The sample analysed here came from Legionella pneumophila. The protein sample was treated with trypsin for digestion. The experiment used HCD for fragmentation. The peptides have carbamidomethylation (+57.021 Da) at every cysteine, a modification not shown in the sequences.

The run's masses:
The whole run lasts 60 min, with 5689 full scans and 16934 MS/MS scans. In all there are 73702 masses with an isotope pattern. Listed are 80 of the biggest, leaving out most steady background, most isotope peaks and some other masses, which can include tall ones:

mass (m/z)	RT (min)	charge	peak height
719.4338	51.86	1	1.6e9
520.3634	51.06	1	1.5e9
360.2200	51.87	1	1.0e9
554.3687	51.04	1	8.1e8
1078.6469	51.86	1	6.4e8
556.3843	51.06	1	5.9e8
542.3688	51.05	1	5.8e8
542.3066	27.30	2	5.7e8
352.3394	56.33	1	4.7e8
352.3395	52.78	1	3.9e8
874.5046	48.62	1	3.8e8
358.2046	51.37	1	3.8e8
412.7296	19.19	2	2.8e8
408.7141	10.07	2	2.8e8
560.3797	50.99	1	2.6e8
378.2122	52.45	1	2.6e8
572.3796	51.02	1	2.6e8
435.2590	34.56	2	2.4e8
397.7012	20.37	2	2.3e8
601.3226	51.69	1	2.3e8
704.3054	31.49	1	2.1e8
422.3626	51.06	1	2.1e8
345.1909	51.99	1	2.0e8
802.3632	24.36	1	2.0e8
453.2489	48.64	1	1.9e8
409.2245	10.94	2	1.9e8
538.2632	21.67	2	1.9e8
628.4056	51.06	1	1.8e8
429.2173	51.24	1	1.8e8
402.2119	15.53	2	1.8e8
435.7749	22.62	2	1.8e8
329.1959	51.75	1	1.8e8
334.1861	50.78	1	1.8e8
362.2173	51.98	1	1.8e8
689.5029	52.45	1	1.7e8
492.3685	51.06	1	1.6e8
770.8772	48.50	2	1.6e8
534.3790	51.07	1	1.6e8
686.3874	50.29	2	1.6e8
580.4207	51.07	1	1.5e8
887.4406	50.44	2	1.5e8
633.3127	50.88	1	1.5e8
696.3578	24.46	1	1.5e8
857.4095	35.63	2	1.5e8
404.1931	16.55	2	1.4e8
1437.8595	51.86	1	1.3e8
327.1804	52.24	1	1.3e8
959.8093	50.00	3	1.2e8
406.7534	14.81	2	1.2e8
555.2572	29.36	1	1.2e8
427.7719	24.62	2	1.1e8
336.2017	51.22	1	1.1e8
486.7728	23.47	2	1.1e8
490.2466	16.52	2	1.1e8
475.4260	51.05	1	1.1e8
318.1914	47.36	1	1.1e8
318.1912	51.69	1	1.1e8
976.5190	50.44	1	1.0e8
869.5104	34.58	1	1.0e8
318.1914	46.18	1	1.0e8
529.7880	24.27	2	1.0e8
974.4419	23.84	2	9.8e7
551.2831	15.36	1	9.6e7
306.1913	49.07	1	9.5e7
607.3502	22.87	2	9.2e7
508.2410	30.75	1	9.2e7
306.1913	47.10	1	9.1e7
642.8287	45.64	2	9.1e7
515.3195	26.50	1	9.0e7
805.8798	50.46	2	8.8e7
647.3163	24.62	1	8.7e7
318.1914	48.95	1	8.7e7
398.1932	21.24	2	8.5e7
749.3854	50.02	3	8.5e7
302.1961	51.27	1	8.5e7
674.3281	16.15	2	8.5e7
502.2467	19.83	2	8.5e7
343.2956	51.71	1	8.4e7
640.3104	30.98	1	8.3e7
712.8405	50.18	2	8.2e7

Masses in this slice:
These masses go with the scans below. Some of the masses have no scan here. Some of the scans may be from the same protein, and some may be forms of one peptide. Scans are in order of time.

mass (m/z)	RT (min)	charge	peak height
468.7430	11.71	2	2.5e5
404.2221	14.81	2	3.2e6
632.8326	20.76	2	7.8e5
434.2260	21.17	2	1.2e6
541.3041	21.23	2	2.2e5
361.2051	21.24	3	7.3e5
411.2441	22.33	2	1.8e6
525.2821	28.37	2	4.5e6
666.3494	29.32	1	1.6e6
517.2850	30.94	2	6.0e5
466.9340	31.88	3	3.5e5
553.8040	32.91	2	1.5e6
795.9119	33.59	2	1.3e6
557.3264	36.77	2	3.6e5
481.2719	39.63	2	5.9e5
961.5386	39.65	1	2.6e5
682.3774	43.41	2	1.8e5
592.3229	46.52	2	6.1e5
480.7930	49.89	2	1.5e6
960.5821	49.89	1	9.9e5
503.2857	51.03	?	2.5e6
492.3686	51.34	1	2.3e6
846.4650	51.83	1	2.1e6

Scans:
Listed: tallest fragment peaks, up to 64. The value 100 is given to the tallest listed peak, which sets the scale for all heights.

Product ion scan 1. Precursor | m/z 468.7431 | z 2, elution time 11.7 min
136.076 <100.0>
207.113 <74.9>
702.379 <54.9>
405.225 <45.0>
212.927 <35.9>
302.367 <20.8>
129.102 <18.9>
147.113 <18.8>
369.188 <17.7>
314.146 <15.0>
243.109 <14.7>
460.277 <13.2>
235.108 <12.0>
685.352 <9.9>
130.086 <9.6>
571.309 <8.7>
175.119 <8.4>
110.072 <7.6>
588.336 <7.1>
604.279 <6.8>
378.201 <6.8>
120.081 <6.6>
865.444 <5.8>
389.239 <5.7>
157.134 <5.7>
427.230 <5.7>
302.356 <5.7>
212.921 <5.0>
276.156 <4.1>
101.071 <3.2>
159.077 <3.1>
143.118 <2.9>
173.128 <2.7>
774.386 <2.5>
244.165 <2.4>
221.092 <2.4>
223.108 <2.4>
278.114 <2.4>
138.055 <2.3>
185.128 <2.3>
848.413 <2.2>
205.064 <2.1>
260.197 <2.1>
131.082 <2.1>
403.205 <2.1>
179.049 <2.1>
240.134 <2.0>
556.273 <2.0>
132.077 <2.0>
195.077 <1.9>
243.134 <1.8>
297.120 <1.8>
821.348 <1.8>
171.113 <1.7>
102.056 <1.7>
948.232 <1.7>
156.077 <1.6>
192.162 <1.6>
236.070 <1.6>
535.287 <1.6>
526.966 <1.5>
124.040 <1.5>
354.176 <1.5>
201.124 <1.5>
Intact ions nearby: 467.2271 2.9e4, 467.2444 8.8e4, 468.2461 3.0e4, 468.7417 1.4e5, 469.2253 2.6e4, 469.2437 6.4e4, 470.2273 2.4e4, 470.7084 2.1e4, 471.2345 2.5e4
Peptide call: AYNQALEK
Chance of being right: 99%
Interpreted peaks: 136.08 = imm Y | 207.11 = a2 | 702.38 = y6 | 129.10 = y1-H2O | 147.11 = y1 | 314.15 = internal-NQA | 243.11 = internal-NQ | 460.28 = y4 | 235.11 = b2 | 685.35 = y6-NH3 | 130.09 = y1-NH3 | 571.31 = y5-NH3 | 588.34 = y5 | 865.44 = y7 | 389.24 = y3 | 157.13 = internal-AL-CO | 427.23 = internal-NQAL | 276.16 = y2 | 101.07 = imm Q | 278.11 = internal-YN | 185.13 = internal-AL | 848.41 = y7-NH3 | 243.13 = internal-LE | 102.06 = imm E

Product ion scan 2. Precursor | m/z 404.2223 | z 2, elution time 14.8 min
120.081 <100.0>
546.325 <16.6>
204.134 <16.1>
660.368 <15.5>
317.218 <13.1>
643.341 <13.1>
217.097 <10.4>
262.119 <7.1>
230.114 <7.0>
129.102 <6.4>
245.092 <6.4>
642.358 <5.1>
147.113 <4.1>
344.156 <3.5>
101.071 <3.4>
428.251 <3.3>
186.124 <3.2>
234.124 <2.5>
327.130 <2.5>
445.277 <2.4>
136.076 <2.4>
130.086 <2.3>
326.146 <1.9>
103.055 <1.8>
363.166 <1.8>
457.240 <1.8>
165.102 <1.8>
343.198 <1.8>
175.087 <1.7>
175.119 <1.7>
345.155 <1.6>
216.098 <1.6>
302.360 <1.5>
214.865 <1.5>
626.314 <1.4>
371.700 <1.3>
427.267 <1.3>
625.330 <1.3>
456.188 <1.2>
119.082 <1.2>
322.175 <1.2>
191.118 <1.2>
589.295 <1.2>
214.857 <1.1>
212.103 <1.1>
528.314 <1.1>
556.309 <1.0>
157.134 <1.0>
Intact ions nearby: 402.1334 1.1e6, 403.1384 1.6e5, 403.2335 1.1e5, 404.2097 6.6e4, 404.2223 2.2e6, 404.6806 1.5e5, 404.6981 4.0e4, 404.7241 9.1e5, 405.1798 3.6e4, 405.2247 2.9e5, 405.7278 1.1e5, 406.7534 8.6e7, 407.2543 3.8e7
Peptide call: FNTQIGK
Chance of being right: 99%
Interpreted peaks: 120.08 = imm F | 546.33 = y5 | 204.13 = y2 | 660.37 = y6 | 317.22 = y3 | 643.34 = y6-NH3 | 262.12 = b2 | 230.11 = internal-TQ | 129.10 = y1-H2O | 245.09 = b2-NH3 | 642.36 = y6-H2O | 147.11 = y1 | 344.16 = internal-NTQ | 101.07 = imm Q | 428.25 = y4-NH3 | 186.12 = y2-H2O | 234.12 = a2 | 445.28 = y4 | 130.09 = y1-NH3 | 326.15 = internal-NTQ-H2O | 363.17 = b3 | 457.24 = internal-NTQI | 343.20 = internal-TQI | 345.16 = b3-H2O | 216.10 = internal-NT | 427.27 = y4-H2O | 322.18 = y6-NH3++ | 212.10 = internal-TQ-H2O | 528.31 = y5-H2O

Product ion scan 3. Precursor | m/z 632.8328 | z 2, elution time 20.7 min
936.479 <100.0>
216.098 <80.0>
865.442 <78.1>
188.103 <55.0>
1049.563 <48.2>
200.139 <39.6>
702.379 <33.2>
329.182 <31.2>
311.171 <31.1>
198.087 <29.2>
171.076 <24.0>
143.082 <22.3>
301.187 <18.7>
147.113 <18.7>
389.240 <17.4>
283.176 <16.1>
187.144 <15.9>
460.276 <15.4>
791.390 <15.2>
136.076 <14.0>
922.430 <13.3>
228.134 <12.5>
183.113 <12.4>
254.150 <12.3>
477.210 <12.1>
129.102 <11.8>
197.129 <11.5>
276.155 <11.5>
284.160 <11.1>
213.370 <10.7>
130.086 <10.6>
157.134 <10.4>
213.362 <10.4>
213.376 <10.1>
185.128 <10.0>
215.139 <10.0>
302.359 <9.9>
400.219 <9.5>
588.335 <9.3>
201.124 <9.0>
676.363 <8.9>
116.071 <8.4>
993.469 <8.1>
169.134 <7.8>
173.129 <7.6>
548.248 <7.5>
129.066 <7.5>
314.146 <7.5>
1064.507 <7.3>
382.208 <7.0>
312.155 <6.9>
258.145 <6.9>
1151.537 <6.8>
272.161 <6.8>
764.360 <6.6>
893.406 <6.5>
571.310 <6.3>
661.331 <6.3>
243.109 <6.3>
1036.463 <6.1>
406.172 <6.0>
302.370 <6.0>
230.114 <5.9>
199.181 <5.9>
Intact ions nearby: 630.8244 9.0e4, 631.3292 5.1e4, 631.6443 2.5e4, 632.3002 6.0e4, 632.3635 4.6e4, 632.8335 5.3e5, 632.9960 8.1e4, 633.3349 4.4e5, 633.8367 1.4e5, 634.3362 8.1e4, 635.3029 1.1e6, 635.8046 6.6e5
Relative to scan 1, this peptide measures about 328.18 Da heavier. The peaks in common include scan 1's y1, y2, y3, y4, y5, y6 and y7.
Peptide call: NTLAYNQALEK
Chance of being right: 99%
Interpreted peaks: 936.48 = y8 | 216.10 = b2 | 865.44 = y7 | 188.10 = a2 | 1049.56 = y9 | 702.38 = y6 | 329.18 = b3 | 311.17 = b3-H2O | 198.09 = b2-H2O | 301.19 = a3 | 147.11 = y1 | 389.24 = y3 | 187.14 = internal-TL-CO | 460.28 = y4 | 136.08 = imm Y | 477.21 = internal-AYNQ | 129.10 = y1-H2O | 197.13 = internal-TL-H2O | 276.16 = y2 | 130.09 = y1-NH3 | 157.13 = internal-LA-CO | 185.13 = internal-LA | 215.14 = internal-TL | 400.22 = b4 | 588.34 = y5 | 314.15 = internal-NQA | 382.21 = b4-H2O | 312.16 = b3-NH3 | 258.15 = y2-H2O | 571.31 = y5-NH3 | 243.11 = internal-NQ | 406.17 = internal-YNQ

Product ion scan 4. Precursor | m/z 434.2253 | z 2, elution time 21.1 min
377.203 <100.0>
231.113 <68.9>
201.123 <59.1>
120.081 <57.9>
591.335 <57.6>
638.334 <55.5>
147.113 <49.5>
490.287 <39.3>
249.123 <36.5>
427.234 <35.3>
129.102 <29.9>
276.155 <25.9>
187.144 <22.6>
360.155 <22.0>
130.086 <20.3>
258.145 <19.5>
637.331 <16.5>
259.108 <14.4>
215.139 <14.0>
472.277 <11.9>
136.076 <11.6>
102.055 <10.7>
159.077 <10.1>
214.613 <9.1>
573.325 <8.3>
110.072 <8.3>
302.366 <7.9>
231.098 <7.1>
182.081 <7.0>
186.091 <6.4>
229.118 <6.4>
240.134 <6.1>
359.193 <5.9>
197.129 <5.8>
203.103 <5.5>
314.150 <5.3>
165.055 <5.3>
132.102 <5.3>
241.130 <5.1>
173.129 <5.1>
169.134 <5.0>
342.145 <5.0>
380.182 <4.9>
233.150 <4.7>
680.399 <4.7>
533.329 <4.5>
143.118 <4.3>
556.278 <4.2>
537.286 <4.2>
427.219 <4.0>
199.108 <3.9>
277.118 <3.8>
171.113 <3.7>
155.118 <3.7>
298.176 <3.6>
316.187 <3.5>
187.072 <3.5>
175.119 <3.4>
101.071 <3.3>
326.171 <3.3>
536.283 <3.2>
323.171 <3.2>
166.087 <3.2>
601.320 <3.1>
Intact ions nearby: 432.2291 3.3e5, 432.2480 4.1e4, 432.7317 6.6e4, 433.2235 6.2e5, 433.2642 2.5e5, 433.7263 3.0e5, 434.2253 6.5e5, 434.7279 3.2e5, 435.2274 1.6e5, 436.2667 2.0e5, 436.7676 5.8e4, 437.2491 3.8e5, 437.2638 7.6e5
Peptide call: EFTLTEK
Chance of being right: 99%
Interpreted peaks: 377.20 = y3 | 120.08 = imm F | 591.34 = y5 | 147.11 = y1 | 490.29 = y4 | 249.12 = a2 | 129.10 = y1-H2O | 276.16 = y2 | 187.14 = internal-TL-CO | 360.16 = b3-H2O | 130.09 = y1-NH3 | 258.15 = y2-H2O | 259.11 = b2-H2O | 215.14 = internal-TL | 472.28 = y4-H2O | 102.06 = a1 | 573.33 = y5-H2O | 231.10 = internal-TE | 359.19 = y3-H2O | 197.13 = internal-TL-H2O | 203.10 = internal-TE-CO | 277.12 = b2 | 298.18 = internal-TLT-H2O | 316.19 = internal-TLT

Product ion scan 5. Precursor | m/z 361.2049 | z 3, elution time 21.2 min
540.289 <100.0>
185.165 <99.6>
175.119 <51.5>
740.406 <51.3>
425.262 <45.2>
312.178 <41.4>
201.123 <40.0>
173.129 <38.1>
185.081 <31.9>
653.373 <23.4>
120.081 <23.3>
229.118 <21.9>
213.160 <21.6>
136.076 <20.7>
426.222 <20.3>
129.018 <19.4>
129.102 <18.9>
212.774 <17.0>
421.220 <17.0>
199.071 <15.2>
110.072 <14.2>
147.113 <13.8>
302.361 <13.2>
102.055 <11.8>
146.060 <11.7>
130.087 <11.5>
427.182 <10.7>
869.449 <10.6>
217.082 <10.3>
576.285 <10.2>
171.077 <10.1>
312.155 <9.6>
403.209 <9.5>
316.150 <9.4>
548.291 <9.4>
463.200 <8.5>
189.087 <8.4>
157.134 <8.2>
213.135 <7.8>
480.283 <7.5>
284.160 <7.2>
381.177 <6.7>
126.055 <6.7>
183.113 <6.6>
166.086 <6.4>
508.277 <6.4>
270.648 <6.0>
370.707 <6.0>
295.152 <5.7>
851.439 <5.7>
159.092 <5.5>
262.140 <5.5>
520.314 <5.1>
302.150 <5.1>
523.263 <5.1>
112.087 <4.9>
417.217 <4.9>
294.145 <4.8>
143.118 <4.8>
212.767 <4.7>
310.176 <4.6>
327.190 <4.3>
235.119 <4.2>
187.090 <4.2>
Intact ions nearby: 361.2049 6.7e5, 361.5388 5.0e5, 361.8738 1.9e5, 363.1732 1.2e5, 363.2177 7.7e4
Peptide call: LVESIDLHR
Chance of being right: 99%
Interpreted peaks: 540.29 = y4 | 185.17 = a2 | 175.12 = y1 | 740.41 = y6 | 425.26 = y3 | 312.18 = y2 | 201.12 = internal-SI | 173.13 = internal-SI-CO | 653.37 = y5 | 229.12 = internal-VE | 213.16 = b2 | 426.22 = y7-H2O++ | 199.07 = internal-ES-H2O | 110.07 = imm H | 102.06 = imm E | 869.45 = y7 | 217.08 = internal-ES | 316.15 = internal-VES | 189.09 = internal-ES-CO | 213.14 = y3++ | 183.11 = internal-SI-H2O | 270.65 = y4++ | 370.71 = y6++ | 295.15 = y2-NH3 | 851.44 = y7-H2O | 523.26 = y4-NH3 | 112.09 = imm R-NH3 | 327.19 = y5++

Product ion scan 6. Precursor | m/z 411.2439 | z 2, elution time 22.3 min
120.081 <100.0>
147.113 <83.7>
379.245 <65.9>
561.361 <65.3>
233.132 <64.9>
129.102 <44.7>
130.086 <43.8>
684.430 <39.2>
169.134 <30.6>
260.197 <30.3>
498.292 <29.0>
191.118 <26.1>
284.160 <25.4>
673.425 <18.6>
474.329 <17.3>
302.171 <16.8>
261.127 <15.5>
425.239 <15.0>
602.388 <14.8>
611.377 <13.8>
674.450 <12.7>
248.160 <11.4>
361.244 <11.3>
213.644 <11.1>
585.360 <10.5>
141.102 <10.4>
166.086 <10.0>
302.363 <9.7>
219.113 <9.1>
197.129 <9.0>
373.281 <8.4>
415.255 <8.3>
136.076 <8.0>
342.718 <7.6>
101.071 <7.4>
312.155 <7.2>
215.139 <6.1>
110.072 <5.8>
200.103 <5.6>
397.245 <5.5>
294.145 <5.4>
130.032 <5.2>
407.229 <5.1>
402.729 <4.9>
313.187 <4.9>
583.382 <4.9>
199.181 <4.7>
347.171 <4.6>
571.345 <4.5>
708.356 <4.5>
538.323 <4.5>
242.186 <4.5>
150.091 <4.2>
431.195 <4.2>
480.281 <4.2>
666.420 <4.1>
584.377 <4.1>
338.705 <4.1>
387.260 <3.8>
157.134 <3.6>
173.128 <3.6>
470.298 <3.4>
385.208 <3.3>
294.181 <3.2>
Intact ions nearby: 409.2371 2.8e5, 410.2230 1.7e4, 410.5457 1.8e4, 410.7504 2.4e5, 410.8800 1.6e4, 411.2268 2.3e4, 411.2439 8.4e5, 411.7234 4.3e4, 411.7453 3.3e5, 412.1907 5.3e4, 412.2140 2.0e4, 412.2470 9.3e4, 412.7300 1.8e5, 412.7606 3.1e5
Peptide call: M(+15.99)LSTLIK
Chance of being right: 99%
Interpreted peaks: 147.11 = y1 | 379.25 = prec-CH4SO++ | 561.36 = y5 | 233.13 = a2 | 129.10 = y1-H2O | 130.09 = y1-NH3 | 260.20 = y2 | 498.29 = b5-CH4SO | 284.16 = b3-CH4SO | 474.33 = y4 | 302.17 = internal-LST | 261.13 = b2 | 611.38 = b6-CH4SO | 674.45 = y6 | 197.13 = b2-CH4SO | 373.28 = y3 | 415.26 = internal-LSTL | 402.73 = prec-NH3++ | 242.19 = y2-H2O | 431.20 = b4-H2O | 385.21 = b4-CH4SO

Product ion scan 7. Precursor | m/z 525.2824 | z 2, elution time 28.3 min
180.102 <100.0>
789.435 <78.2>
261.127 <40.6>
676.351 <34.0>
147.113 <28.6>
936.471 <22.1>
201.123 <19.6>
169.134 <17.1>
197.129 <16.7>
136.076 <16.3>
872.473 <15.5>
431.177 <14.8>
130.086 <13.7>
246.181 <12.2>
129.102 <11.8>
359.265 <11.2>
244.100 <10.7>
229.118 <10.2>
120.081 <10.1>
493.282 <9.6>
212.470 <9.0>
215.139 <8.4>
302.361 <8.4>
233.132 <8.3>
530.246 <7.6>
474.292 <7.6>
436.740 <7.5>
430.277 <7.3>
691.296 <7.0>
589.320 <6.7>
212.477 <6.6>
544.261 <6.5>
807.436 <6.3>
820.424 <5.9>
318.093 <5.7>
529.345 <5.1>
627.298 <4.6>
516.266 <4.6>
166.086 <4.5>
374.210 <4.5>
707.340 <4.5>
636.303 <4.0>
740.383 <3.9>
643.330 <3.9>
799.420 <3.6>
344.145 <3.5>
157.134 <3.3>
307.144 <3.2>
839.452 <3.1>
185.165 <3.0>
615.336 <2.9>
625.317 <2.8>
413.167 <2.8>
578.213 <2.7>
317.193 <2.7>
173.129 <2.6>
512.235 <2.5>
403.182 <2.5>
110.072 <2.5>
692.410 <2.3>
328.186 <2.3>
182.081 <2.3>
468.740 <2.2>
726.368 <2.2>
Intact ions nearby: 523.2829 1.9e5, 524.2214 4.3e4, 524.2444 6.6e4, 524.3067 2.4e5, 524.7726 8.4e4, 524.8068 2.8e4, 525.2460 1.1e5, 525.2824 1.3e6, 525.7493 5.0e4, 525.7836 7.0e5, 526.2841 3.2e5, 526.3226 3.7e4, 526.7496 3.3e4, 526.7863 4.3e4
Peptide call: IM(+15.99)LSDDLVK
Chance of being right: 99%
Interpreted peaks: 789.44 = y7 | 261.13 = b2 | 676.35 = y6 | 147.11 = y1 | 936.47 = y8 | 201.12 = internal-LS | 197.13 = b2-CH4SO | 872.47 = y8-CH4SO | 431.18 = internal-LSDD | 130.09 = y1-NH3 | 246.18 = y2 | 129.10 = y1-H2O | 359.27 = y3 | 229.12 = internal-DL | 493.28 = prec-CH4SO++ | 233.13 = a2 | 474.29 = y4 | 436.74 = y8-CH4SO++ | 691.30 = b6 | 589.32 = y5 | 318.09 = internal-SDD | 627.30 = b6-CH4SO | 374.21 = b3 | 740.38 = b7-CH4SO | 344.15 = internal-DDL | 839.45 = b8-CH4SO | 173.13 = internal-LS-CO | 328.19 = internal-DLV | 468.74 = y8++

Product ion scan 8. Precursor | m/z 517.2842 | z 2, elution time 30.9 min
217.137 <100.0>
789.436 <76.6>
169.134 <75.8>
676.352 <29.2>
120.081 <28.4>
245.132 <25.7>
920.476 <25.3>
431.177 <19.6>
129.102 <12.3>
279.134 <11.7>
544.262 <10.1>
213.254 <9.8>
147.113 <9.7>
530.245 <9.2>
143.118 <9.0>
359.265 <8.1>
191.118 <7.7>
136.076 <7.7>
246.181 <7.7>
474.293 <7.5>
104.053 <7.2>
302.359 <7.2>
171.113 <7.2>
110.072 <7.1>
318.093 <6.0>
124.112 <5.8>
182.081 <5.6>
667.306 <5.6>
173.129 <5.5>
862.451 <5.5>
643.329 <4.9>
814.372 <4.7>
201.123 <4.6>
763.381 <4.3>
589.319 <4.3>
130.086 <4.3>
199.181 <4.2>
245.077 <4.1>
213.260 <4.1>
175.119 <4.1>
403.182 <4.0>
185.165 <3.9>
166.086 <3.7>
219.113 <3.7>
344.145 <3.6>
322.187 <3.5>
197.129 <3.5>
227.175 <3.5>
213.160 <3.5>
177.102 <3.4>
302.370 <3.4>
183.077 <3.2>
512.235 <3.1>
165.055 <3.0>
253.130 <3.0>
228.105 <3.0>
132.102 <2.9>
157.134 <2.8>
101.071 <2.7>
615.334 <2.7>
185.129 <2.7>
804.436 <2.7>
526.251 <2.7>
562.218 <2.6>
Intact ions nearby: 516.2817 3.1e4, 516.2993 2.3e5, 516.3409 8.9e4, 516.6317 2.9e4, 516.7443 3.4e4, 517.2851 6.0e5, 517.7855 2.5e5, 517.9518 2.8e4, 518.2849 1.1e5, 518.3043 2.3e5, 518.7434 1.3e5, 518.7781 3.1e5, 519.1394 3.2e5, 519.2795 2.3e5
Against scan 7, this peptide measures about 16.00 Da lighter. The peaks in common include that scan's y1, y2, y3, y4, y5, y6 and y7. Shifted by that mass: that scan's b2 to 245.13, y8 to 920.48.
Peptide call: IMLSDDLVK
Chance of being right: 99%
Interpreted peaks: 217.14 = a2 | 789.44 = y7 | 676.35 = y6 | 245.13 = b2 | 920.48 = y8 | 431.18 = internal-LSDD | 129.10 = y1-H2O | 147.11 = y1 | 359.27 = y3 | 246.18 = y2 | 474.29 = y4 | 104.05 = imm M | 318.09 = internal-SDD | 173.13 = internal-LS-CO | 201.12 = internal-LS | 589.32 = y5 | 130.09 = y1-NH3 | 185.17 = internal-LV-CO | 344.15 = internal-DDL | 213.16 = internal-LV

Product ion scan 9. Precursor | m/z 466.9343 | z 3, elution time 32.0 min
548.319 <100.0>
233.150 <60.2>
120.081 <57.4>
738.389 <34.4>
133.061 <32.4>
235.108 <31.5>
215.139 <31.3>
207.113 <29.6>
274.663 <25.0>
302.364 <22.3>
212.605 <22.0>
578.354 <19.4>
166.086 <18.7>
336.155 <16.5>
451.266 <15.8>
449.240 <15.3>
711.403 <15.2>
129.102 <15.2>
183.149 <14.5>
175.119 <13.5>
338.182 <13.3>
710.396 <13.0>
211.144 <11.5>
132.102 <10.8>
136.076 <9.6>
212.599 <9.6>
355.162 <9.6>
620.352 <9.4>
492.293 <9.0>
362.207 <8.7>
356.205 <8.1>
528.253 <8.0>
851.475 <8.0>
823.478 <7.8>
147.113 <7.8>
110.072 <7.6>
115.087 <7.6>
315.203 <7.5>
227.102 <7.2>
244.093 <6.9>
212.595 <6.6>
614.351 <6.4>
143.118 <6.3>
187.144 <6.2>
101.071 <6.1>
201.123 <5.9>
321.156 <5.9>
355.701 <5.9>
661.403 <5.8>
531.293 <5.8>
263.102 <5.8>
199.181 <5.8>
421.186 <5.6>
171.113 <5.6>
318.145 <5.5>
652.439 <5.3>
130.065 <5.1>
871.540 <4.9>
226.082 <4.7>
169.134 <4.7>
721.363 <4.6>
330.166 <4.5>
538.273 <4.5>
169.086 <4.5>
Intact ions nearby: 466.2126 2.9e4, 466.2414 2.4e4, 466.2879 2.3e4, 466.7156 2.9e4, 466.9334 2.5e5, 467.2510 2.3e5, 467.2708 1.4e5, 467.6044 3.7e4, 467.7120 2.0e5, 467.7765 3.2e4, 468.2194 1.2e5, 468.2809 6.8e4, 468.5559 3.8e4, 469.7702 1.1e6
Peptide call: DQQRPLLPLYR
Chance of being right: 99%
Interpreted peaks: 548.32 = y4 | 738.39 = b6 | 274.66 = y4++ | 578.35 = y9++ | 451.27 = y3 | 175.12 = y1 | 338.18 = y2 | 710.40 = a6 | 136.08 = imm Y | 528.25 = b4 | 851.48 = b7 | 823.48 = a7 | 244.09 = b2 | 101.07 = imm Q | 321.16 = y2-NH3 | 661.40 = y5 | 531.29 = y4-NH3 | 871.54 = y7 | 226.08 = b2-H2O | 721.36 = b6-NH3

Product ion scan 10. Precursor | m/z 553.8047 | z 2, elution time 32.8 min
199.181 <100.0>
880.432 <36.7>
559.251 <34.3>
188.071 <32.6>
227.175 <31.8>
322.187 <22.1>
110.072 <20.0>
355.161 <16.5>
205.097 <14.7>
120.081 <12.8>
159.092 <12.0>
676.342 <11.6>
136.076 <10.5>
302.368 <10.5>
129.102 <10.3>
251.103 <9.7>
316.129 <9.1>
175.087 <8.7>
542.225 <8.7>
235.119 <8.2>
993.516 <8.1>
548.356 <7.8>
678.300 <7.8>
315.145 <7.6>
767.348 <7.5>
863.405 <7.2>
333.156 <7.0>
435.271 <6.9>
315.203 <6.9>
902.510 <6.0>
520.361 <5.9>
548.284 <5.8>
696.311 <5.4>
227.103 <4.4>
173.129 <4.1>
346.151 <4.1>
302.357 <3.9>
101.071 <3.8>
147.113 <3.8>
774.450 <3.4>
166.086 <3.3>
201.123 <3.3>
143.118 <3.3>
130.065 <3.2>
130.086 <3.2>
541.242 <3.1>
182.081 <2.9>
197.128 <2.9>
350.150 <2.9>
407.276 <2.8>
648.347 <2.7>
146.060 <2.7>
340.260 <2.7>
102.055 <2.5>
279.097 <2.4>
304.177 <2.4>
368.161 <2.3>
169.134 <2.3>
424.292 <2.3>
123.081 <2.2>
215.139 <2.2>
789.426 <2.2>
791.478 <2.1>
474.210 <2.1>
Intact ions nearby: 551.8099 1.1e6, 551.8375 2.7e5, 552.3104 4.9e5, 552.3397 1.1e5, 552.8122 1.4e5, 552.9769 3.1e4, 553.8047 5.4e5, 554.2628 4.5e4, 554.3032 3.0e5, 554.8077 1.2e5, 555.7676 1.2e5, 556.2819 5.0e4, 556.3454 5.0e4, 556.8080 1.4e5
Peptide call: IILAHPEQW
Chance of being right: 99%
Interpreted peaks: 199.18 = a2 | 880.43 = y7 | 559.25 = y4 | 227.18 = b2 | 322.19 = internal-LAH | 110.07 = imm H | 355.16 = internal-PEQ | 205.10 = y1 | 159.09 = imm W | 316.13 = y2-NH3 | 542.23 = y4-NH3 | 235.12 = internal-HP | 993.52 = y8 | 548.36 = b5 | 678.30 = y5-H2O | 315.15 = y2-H2O | 767.35 = y6 | 863.41 = y7-NH3 | 333.16 = y2 | 435.27 = internal-ILAH | 902.51 = b8 | 520.36 = a5 | 696.31 = y5 | 227.10 = internal-PE | 101.07 = imm Q | 774.45 = b7 | 541.24 = y4-H2O | 340.26 = b3 | 102.06 = imm E

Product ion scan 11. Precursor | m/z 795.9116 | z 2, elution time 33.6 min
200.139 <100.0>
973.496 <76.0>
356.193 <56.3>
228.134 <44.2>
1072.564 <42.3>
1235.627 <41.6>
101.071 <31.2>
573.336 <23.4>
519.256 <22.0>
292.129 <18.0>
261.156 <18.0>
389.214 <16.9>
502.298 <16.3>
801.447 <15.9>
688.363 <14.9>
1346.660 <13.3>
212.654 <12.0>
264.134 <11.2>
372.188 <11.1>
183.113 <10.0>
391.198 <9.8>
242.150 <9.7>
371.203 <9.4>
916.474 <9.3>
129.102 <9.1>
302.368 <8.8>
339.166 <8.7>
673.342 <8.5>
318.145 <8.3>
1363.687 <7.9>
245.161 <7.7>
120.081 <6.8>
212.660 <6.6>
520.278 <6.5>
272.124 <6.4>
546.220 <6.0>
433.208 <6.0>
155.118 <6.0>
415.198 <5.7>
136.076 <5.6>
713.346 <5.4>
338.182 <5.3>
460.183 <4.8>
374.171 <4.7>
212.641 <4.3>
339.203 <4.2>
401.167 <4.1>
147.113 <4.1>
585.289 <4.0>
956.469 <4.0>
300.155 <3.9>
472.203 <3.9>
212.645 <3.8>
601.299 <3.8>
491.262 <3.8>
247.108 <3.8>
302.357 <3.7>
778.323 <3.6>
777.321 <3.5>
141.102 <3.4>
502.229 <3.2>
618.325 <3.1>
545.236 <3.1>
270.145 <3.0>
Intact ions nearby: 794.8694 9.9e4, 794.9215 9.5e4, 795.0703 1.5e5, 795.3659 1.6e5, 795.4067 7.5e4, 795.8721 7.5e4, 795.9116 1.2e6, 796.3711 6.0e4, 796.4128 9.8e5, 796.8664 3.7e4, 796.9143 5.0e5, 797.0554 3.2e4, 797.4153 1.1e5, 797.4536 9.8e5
Peptide call: NIQYVGDLDALQNK
Chance of being right: 99%
Interpreted peaks: 200.14 = a2 | 973.50 = y9 | 356.19 = b3 | 228.13 = b2 | 1072.56 = y10 | 1235.63 = y11 | 101.07 = imm Q | 573.34 = y5 | 519.26 = b4 | 292.13 = internal-QY | 261.16 = y2 | 389.21 = y3 | 502.30 = y4 | 801.45 = y7 | 688.36 = y6 | 1346.66 = y12-NH3 | 264.13 = internal-QY-CO | 372.19 = y3-NH3 | 391.20 = internal-QYV | 242.15 = internal-IQ | 371.20 = y3-H2O | 916.47 = y8 | 129.10 = y1-H2O | 339.17 = b3-NH3 | 673.34 = y12-H2O++ | 1363.69 = y12 | 272.12 = internal-VGD | 136.08 = imm Y | 338.18 = b3-H2O | 401.17 = internal-GDLD | 147.11 = y1 | 956.47 = y9-NH3 | 300.16 = internal-LDA | 601.30 = b5-NH3 | 491.26 = a4 | 502.23 = b4-NH3 | 618.33 = b5

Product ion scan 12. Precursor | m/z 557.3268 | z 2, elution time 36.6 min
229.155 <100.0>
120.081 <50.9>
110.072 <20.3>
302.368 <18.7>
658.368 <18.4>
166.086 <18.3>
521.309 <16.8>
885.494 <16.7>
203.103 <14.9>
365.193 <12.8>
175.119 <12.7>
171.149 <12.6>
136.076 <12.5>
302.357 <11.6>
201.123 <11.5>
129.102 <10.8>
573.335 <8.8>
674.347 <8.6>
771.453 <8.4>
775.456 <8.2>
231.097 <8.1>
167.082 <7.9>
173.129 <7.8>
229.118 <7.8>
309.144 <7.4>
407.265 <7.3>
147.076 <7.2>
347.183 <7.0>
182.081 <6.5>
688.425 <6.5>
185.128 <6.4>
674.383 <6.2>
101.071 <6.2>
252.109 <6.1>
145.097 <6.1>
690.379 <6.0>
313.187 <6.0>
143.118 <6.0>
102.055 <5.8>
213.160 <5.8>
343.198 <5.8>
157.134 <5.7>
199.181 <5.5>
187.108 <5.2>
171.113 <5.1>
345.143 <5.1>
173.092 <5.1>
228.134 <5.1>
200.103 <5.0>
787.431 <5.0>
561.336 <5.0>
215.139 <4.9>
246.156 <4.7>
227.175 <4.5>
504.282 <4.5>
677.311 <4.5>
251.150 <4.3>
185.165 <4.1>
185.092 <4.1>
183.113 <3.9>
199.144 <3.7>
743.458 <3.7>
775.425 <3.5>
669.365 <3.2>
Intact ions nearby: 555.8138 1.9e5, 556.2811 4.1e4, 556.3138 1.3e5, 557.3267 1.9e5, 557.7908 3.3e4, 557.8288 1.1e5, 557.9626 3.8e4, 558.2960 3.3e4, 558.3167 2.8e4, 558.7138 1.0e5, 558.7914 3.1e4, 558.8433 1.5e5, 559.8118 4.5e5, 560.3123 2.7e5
Peptide call: HNLPPVLNPL
Chance of being right: 98%
Interpreted peaks: 229.16 = y2 | 110.07 = imm H | 658.37 = b6 | 521.31 = internal-PPVLN | 885.49 = b8 | 365.19 = b3 | 771.45 = b7 | 407.27 = internal-LPPV | 347.18 = b3-H2O | 252.11 = b2 | 343.20 = y3 | 743.46 = a7

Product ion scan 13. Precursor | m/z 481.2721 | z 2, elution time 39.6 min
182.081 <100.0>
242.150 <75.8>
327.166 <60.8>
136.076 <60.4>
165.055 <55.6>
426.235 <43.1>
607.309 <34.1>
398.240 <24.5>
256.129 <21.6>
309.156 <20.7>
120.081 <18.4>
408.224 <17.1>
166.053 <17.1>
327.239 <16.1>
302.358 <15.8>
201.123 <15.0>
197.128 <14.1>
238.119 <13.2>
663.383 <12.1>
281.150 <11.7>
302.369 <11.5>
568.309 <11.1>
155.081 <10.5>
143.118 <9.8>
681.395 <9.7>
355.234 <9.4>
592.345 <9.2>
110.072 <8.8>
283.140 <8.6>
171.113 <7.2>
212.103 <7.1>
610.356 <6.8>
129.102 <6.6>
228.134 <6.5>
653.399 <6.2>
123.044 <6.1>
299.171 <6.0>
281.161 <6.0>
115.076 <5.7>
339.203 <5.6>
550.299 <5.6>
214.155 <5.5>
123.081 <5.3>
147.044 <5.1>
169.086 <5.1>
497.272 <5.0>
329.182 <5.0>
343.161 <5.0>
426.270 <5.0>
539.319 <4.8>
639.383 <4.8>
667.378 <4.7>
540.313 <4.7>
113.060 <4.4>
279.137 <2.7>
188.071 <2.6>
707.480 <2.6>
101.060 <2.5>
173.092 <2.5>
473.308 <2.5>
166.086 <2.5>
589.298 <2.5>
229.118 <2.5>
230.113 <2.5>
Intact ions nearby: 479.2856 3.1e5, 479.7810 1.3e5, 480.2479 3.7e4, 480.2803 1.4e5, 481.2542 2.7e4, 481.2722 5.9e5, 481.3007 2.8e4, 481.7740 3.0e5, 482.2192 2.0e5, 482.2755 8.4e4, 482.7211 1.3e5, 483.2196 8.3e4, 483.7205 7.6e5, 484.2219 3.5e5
Peptide call: AGLLPGTAVY
Chance of being right: 99%
Interpreted peaks: 182.08 = y1 | 242.15 = b3 | 327.17 = internal-PGTA | 136.08 = imm Y | 426.24 = internal-PGTAV | 607.31 = y6 | 256.13 = internal-PGT | 327.24 = a4 | 238.12 = internal-PGT-H2O | 663.38 = b8-H2O | 281.15 = y2 | 681.40 = b8 | 355.23 = b4 | 592.35 = b7-H2O | 212.10 = internal-GTA-H2O | 610.36 = b7 | 653.40 = a8 | 214.16 = a3 | 329.18 = internal-GTAV | 589.30 = y6-H2O | 230.11 = internal-GTA

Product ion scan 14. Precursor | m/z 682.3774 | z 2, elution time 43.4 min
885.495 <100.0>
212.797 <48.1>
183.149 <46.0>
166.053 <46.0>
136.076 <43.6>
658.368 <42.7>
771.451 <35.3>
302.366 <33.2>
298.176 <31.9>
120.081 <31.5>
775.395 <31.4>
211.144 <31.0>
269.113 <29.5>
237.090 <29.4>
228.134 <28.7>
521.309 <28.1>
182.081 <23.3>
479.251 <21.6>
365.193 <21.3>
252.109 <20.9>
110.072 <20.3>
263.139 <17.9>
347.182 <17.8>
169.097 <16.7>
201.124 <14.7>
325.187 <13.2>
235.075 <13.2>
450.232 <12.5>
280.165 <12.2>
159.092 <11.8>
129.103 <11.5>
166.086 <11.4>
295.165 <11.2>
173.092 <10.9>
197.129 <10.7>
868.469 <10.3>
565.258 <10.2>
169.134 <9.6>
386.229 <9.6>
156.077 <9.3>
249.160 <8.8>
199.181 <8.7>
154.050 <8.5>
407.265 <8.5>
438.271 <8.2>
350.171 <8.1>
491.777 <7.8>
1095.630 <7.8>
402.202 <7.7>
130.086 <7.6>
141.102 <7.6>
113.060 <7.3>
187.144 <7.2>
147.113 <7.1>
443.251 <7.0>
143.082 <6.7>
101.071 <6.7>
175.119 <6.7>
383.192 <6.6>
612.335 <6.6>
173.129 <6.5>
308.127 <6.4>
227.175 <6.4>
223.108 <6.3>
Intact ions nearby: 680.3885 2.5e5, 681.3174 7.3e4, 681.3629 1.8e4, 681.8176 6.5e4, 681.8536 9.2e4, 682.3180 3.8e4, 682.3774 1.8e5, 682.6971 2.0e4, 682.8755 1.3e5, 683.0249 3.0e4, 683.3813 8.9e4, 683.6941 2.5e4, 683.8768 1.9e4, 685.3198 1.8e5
Compared with scan 12, this peptide measures about 250.10 Da heavier. The peaks in common include that scan's b2, b3, b6, b7 and b8. Moved by the same mass: scan 12's y2 to 479.25 (y4 here).
Peptide call: HNLPPVLNPLSY
Chance of being right: 90%
Interpreted peaks: 885.50 = b8 | 136.08 = imm Y | 658.37 = b6 | 771.45 = b7 | 298.18 = internal-PLS | 269.11 = y2 | 521.31 = internal-PPVLN | 182.08 = y1 | 479.25 = y4 | 365.19 = b3 | 252.11 = b2 | 110.07 = imm H | 347.18 = b3-H2O | 325.19 = internal-NLP | 280.17 = internal-PLS-H2O | 868.47 = b8-NH3 | 386.23 = b7++ | 407.27 = internal-LPPV | 438.27 = internal-LNPL | 491.78 = b9++ | 1095.63 = b10 | 443.25 = b8++

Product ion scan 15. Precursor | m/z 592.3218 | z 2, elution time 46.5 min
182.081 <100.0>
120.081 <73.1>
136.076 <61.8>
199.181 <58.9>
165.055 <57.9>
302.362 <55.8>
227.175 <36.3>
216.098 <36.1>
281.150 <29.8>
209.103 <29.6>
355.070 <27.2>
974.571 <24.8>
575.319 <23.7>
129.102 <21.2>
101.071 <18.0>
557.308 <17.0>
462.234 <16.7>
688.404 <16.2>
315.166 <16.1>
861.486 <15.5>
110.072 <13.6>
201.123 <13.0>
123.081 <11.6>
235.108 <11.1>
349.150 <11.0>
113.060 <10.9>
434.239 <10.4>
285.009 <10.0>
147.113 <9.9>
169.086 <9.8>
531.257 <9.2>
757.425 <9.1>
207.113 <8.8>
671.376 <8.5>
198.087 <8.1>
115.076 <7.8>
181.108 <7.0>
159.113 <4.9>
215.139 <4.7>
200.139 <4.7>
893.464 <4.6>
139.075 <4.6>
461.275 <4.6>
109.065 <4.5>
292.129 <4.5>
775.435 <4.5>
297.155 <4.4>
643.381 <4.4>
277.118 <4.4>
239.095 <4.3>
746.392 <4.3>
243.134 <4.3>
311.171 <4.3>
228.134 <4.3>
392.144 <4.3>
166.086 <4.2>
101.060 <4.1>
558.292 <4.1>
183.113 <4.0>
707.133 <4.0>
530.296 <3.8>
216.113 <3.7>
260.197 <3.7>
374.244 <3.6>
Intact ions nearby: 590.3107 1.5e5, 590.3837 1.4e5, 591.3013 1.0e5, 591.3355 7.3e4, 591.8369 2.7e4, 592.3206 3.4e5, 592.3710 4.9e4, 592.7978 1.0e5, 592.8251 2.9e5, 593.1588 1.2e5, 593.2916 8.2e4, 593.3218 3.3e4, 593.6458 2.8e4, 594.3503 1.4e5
Peptide call: LIFSNISQVY
Chance of being right: 99%
Interpreted peaks: 182.08 = y1 | 120.08 = imm F | 136.08 = imm Y | 199.18 = a2 | 227.18 = b2 | 216.10 = internal-SQ | 281.15 = y2 | 575.32 = b5 | 101.07 = imm Q | 557.31 = b5-H2O | 462.23 = internal-IFSN | 688.40 = b6 | 315.17 = internal-SNI | 201.12 = internal-IS | 235.11 = internal-FS | 349.15 = internal-FSN | 757.43 = b7-H2O | 207.11 = internal-FS-CO | 671.38 = b6-NH3 | 198.09 = internal-SQ-H2O | 200.14 = internal-NI-CO | 461.28 = b4 | 775.44 = b7 | 297.16 = internal-SNI-H2O | 228.13 = internal-NI | 558.29 = b5-NH3 | 183.11 = internal-IS-H2O | 374.24 = b3

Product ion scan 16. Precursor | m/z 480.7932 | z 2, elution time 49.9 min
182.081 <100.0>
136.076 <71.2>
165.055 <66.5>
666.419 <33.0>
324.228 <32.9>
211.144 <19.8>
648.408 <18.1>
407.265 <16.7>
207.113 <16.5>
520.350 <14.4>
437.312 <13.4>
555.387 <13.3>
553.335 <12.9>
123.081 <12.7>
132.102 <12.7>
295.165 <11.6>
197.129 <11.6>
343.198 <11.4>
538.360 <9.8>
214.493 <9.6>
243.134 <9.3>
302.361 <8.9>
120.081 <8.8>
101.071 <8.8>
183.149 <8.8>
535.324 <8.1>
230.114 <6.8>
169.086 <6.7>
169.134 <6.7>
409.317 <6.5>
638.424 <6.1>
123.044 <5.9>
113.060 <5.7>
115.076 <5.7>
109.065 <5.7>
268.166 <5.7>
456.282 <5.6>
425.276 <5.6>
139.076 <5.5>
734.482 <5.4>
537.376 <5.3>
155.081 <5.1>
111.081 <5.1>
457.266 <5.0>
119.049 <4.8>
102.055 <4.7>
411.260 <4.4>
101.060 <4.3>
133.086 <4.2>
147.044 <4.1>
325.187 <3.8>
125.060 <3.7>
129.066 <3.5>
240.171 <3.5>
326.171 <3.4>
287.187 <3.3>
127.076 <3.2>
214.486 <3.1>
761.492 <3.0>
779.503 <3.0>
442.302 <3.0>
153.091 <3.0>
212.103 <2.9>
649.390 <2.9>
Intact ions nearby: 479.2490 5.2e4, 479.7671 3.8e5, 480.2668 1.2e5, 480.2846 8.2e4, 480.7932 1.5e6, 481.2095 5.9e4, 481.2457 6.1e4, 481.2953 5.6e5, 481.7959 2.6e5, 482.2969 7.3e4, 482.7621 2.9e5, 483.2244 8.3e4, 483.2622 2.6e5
Peptide call: LPLLTQLY
Chance of being right: 99%
Interpreted peaks: 182.08 = y1 | 136.08 = imm Y | 666.42 = b6 | 324.23 = b3 | 211.14 = b2 | 648.41 = b6-H2O | 520.35 = b5-H2O | 437.31 = b4 | 553.34 = internal-PLLTQ | 295.17 = y2 | 343.20 = internal-LTQ | 538.36 = b5 | 101.07 = imm Q | 183.15 = a2 | 230.11 = internal-TQ | 409.32 = a4 | 638.42 = a6 | 456.28 = internal-LLTQ | 425.28 = internal-PLLT | 325.19 = internal-LTQ-H2O | 761.49 = b7-H2O | 779.50 = b7 | 212.10 = internal-TQ-H2O | 649.39 = b6-NH3

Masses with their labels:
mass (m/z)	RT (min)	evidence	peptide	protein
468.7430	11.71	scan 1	AYNQALEK	Lipid A biosynthesis lauroyl acyltransferase (A0A129KJL8)
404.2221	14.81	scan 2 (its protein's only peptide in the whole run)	FNTQIGK	pssA (rests on one peptide)
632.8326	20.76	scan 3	NTLAYNQALEK	Lipid A biosynthesis lauroyl acyltransferase (A0A129KJL8)
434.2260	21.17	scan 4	EFTLTEK	LssY-like C-terminal domain-containing protein (A0AAN5PFB9)
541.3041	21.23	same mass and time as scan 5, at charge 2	LVESIDLHR	corA
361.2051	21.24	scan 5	LVESIDLHR	corA
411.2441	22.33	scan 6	M(+15.99)LSTLIK	secA
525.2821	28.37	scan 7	IM(+15.99)LSDDLVK	LssY-like C-terminal domain-containing protein (A0AAN5PFB9)
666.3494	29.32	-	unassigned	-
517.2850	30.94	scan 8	IMLSDDLVK	LssY-like C-terminal domain-containing protein (A0AAN5PFB9)
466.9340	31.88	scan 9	DQQRPLLPLYR	LssY-like C-terminal domain-containing protein (A0AAN5PFB9)
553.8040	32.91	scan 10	IILAHPEQW	Lipid A biosynthesis lauroyl acyltransferase (A0A129KJL8)
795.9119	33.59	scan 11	NIQYVGDLDALQNK	LssY-like C-terminal domain-containing protein (A0AAN5PFB9)
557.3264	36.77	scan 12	HNLPPVLNPL	LssY-like C-terminal domain-containing protein (A0AAN5PFB9)
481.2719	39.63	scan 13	AGLLPGTAVY	corA
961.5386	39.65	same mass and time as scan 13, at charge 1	AGLLPGTAVY	corA
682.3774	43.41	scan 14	HNLPPVLNPLSY	LssY-like C-terminal domain-containing protein (A0AAN5PFB9)
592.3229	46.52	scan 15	LIFSNISQVY	Lipid A biosynthesis lauroyl acyltransferase (A0A129KJL8)
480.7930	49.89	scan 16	LPLLTQLY	LssY-like C-terminal domain-containing protein (A0AAN5PFB9)
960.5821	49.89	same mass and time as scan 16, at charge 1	LPLLTQLY	LssY-like C-terminal domain-containing protein (A0AAN5PFB9)
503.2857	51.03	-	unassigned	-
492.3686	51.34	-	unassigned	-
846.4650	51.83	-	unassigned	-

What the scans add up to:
- Scans 1, 3, 10 and 15: 4 peptides of Lipid A biosynthesis lauroyl acyltransferase (htrB_1, A0A129KJL8). These scans cover residues 30-39 and 252-271 of its 281 residues.
- Scans 4, 7, 8, 9, 11, 12, 14 and 16: 7 peptides of LssY-like C-terminal domain-containing protein (JBJ86_03305, A0AAN5PFB9). These scans cover residues 490-496, 500-510, 522-535, 566-573, 630-641 and 654-662 of its 678 residues.
- Scans 5 and 13: 2 peptides of Magnesium transport protein CorA (corA, A0A2S6EUC0). These scans cover residues 12-21 and 264-272 of its 354 residues.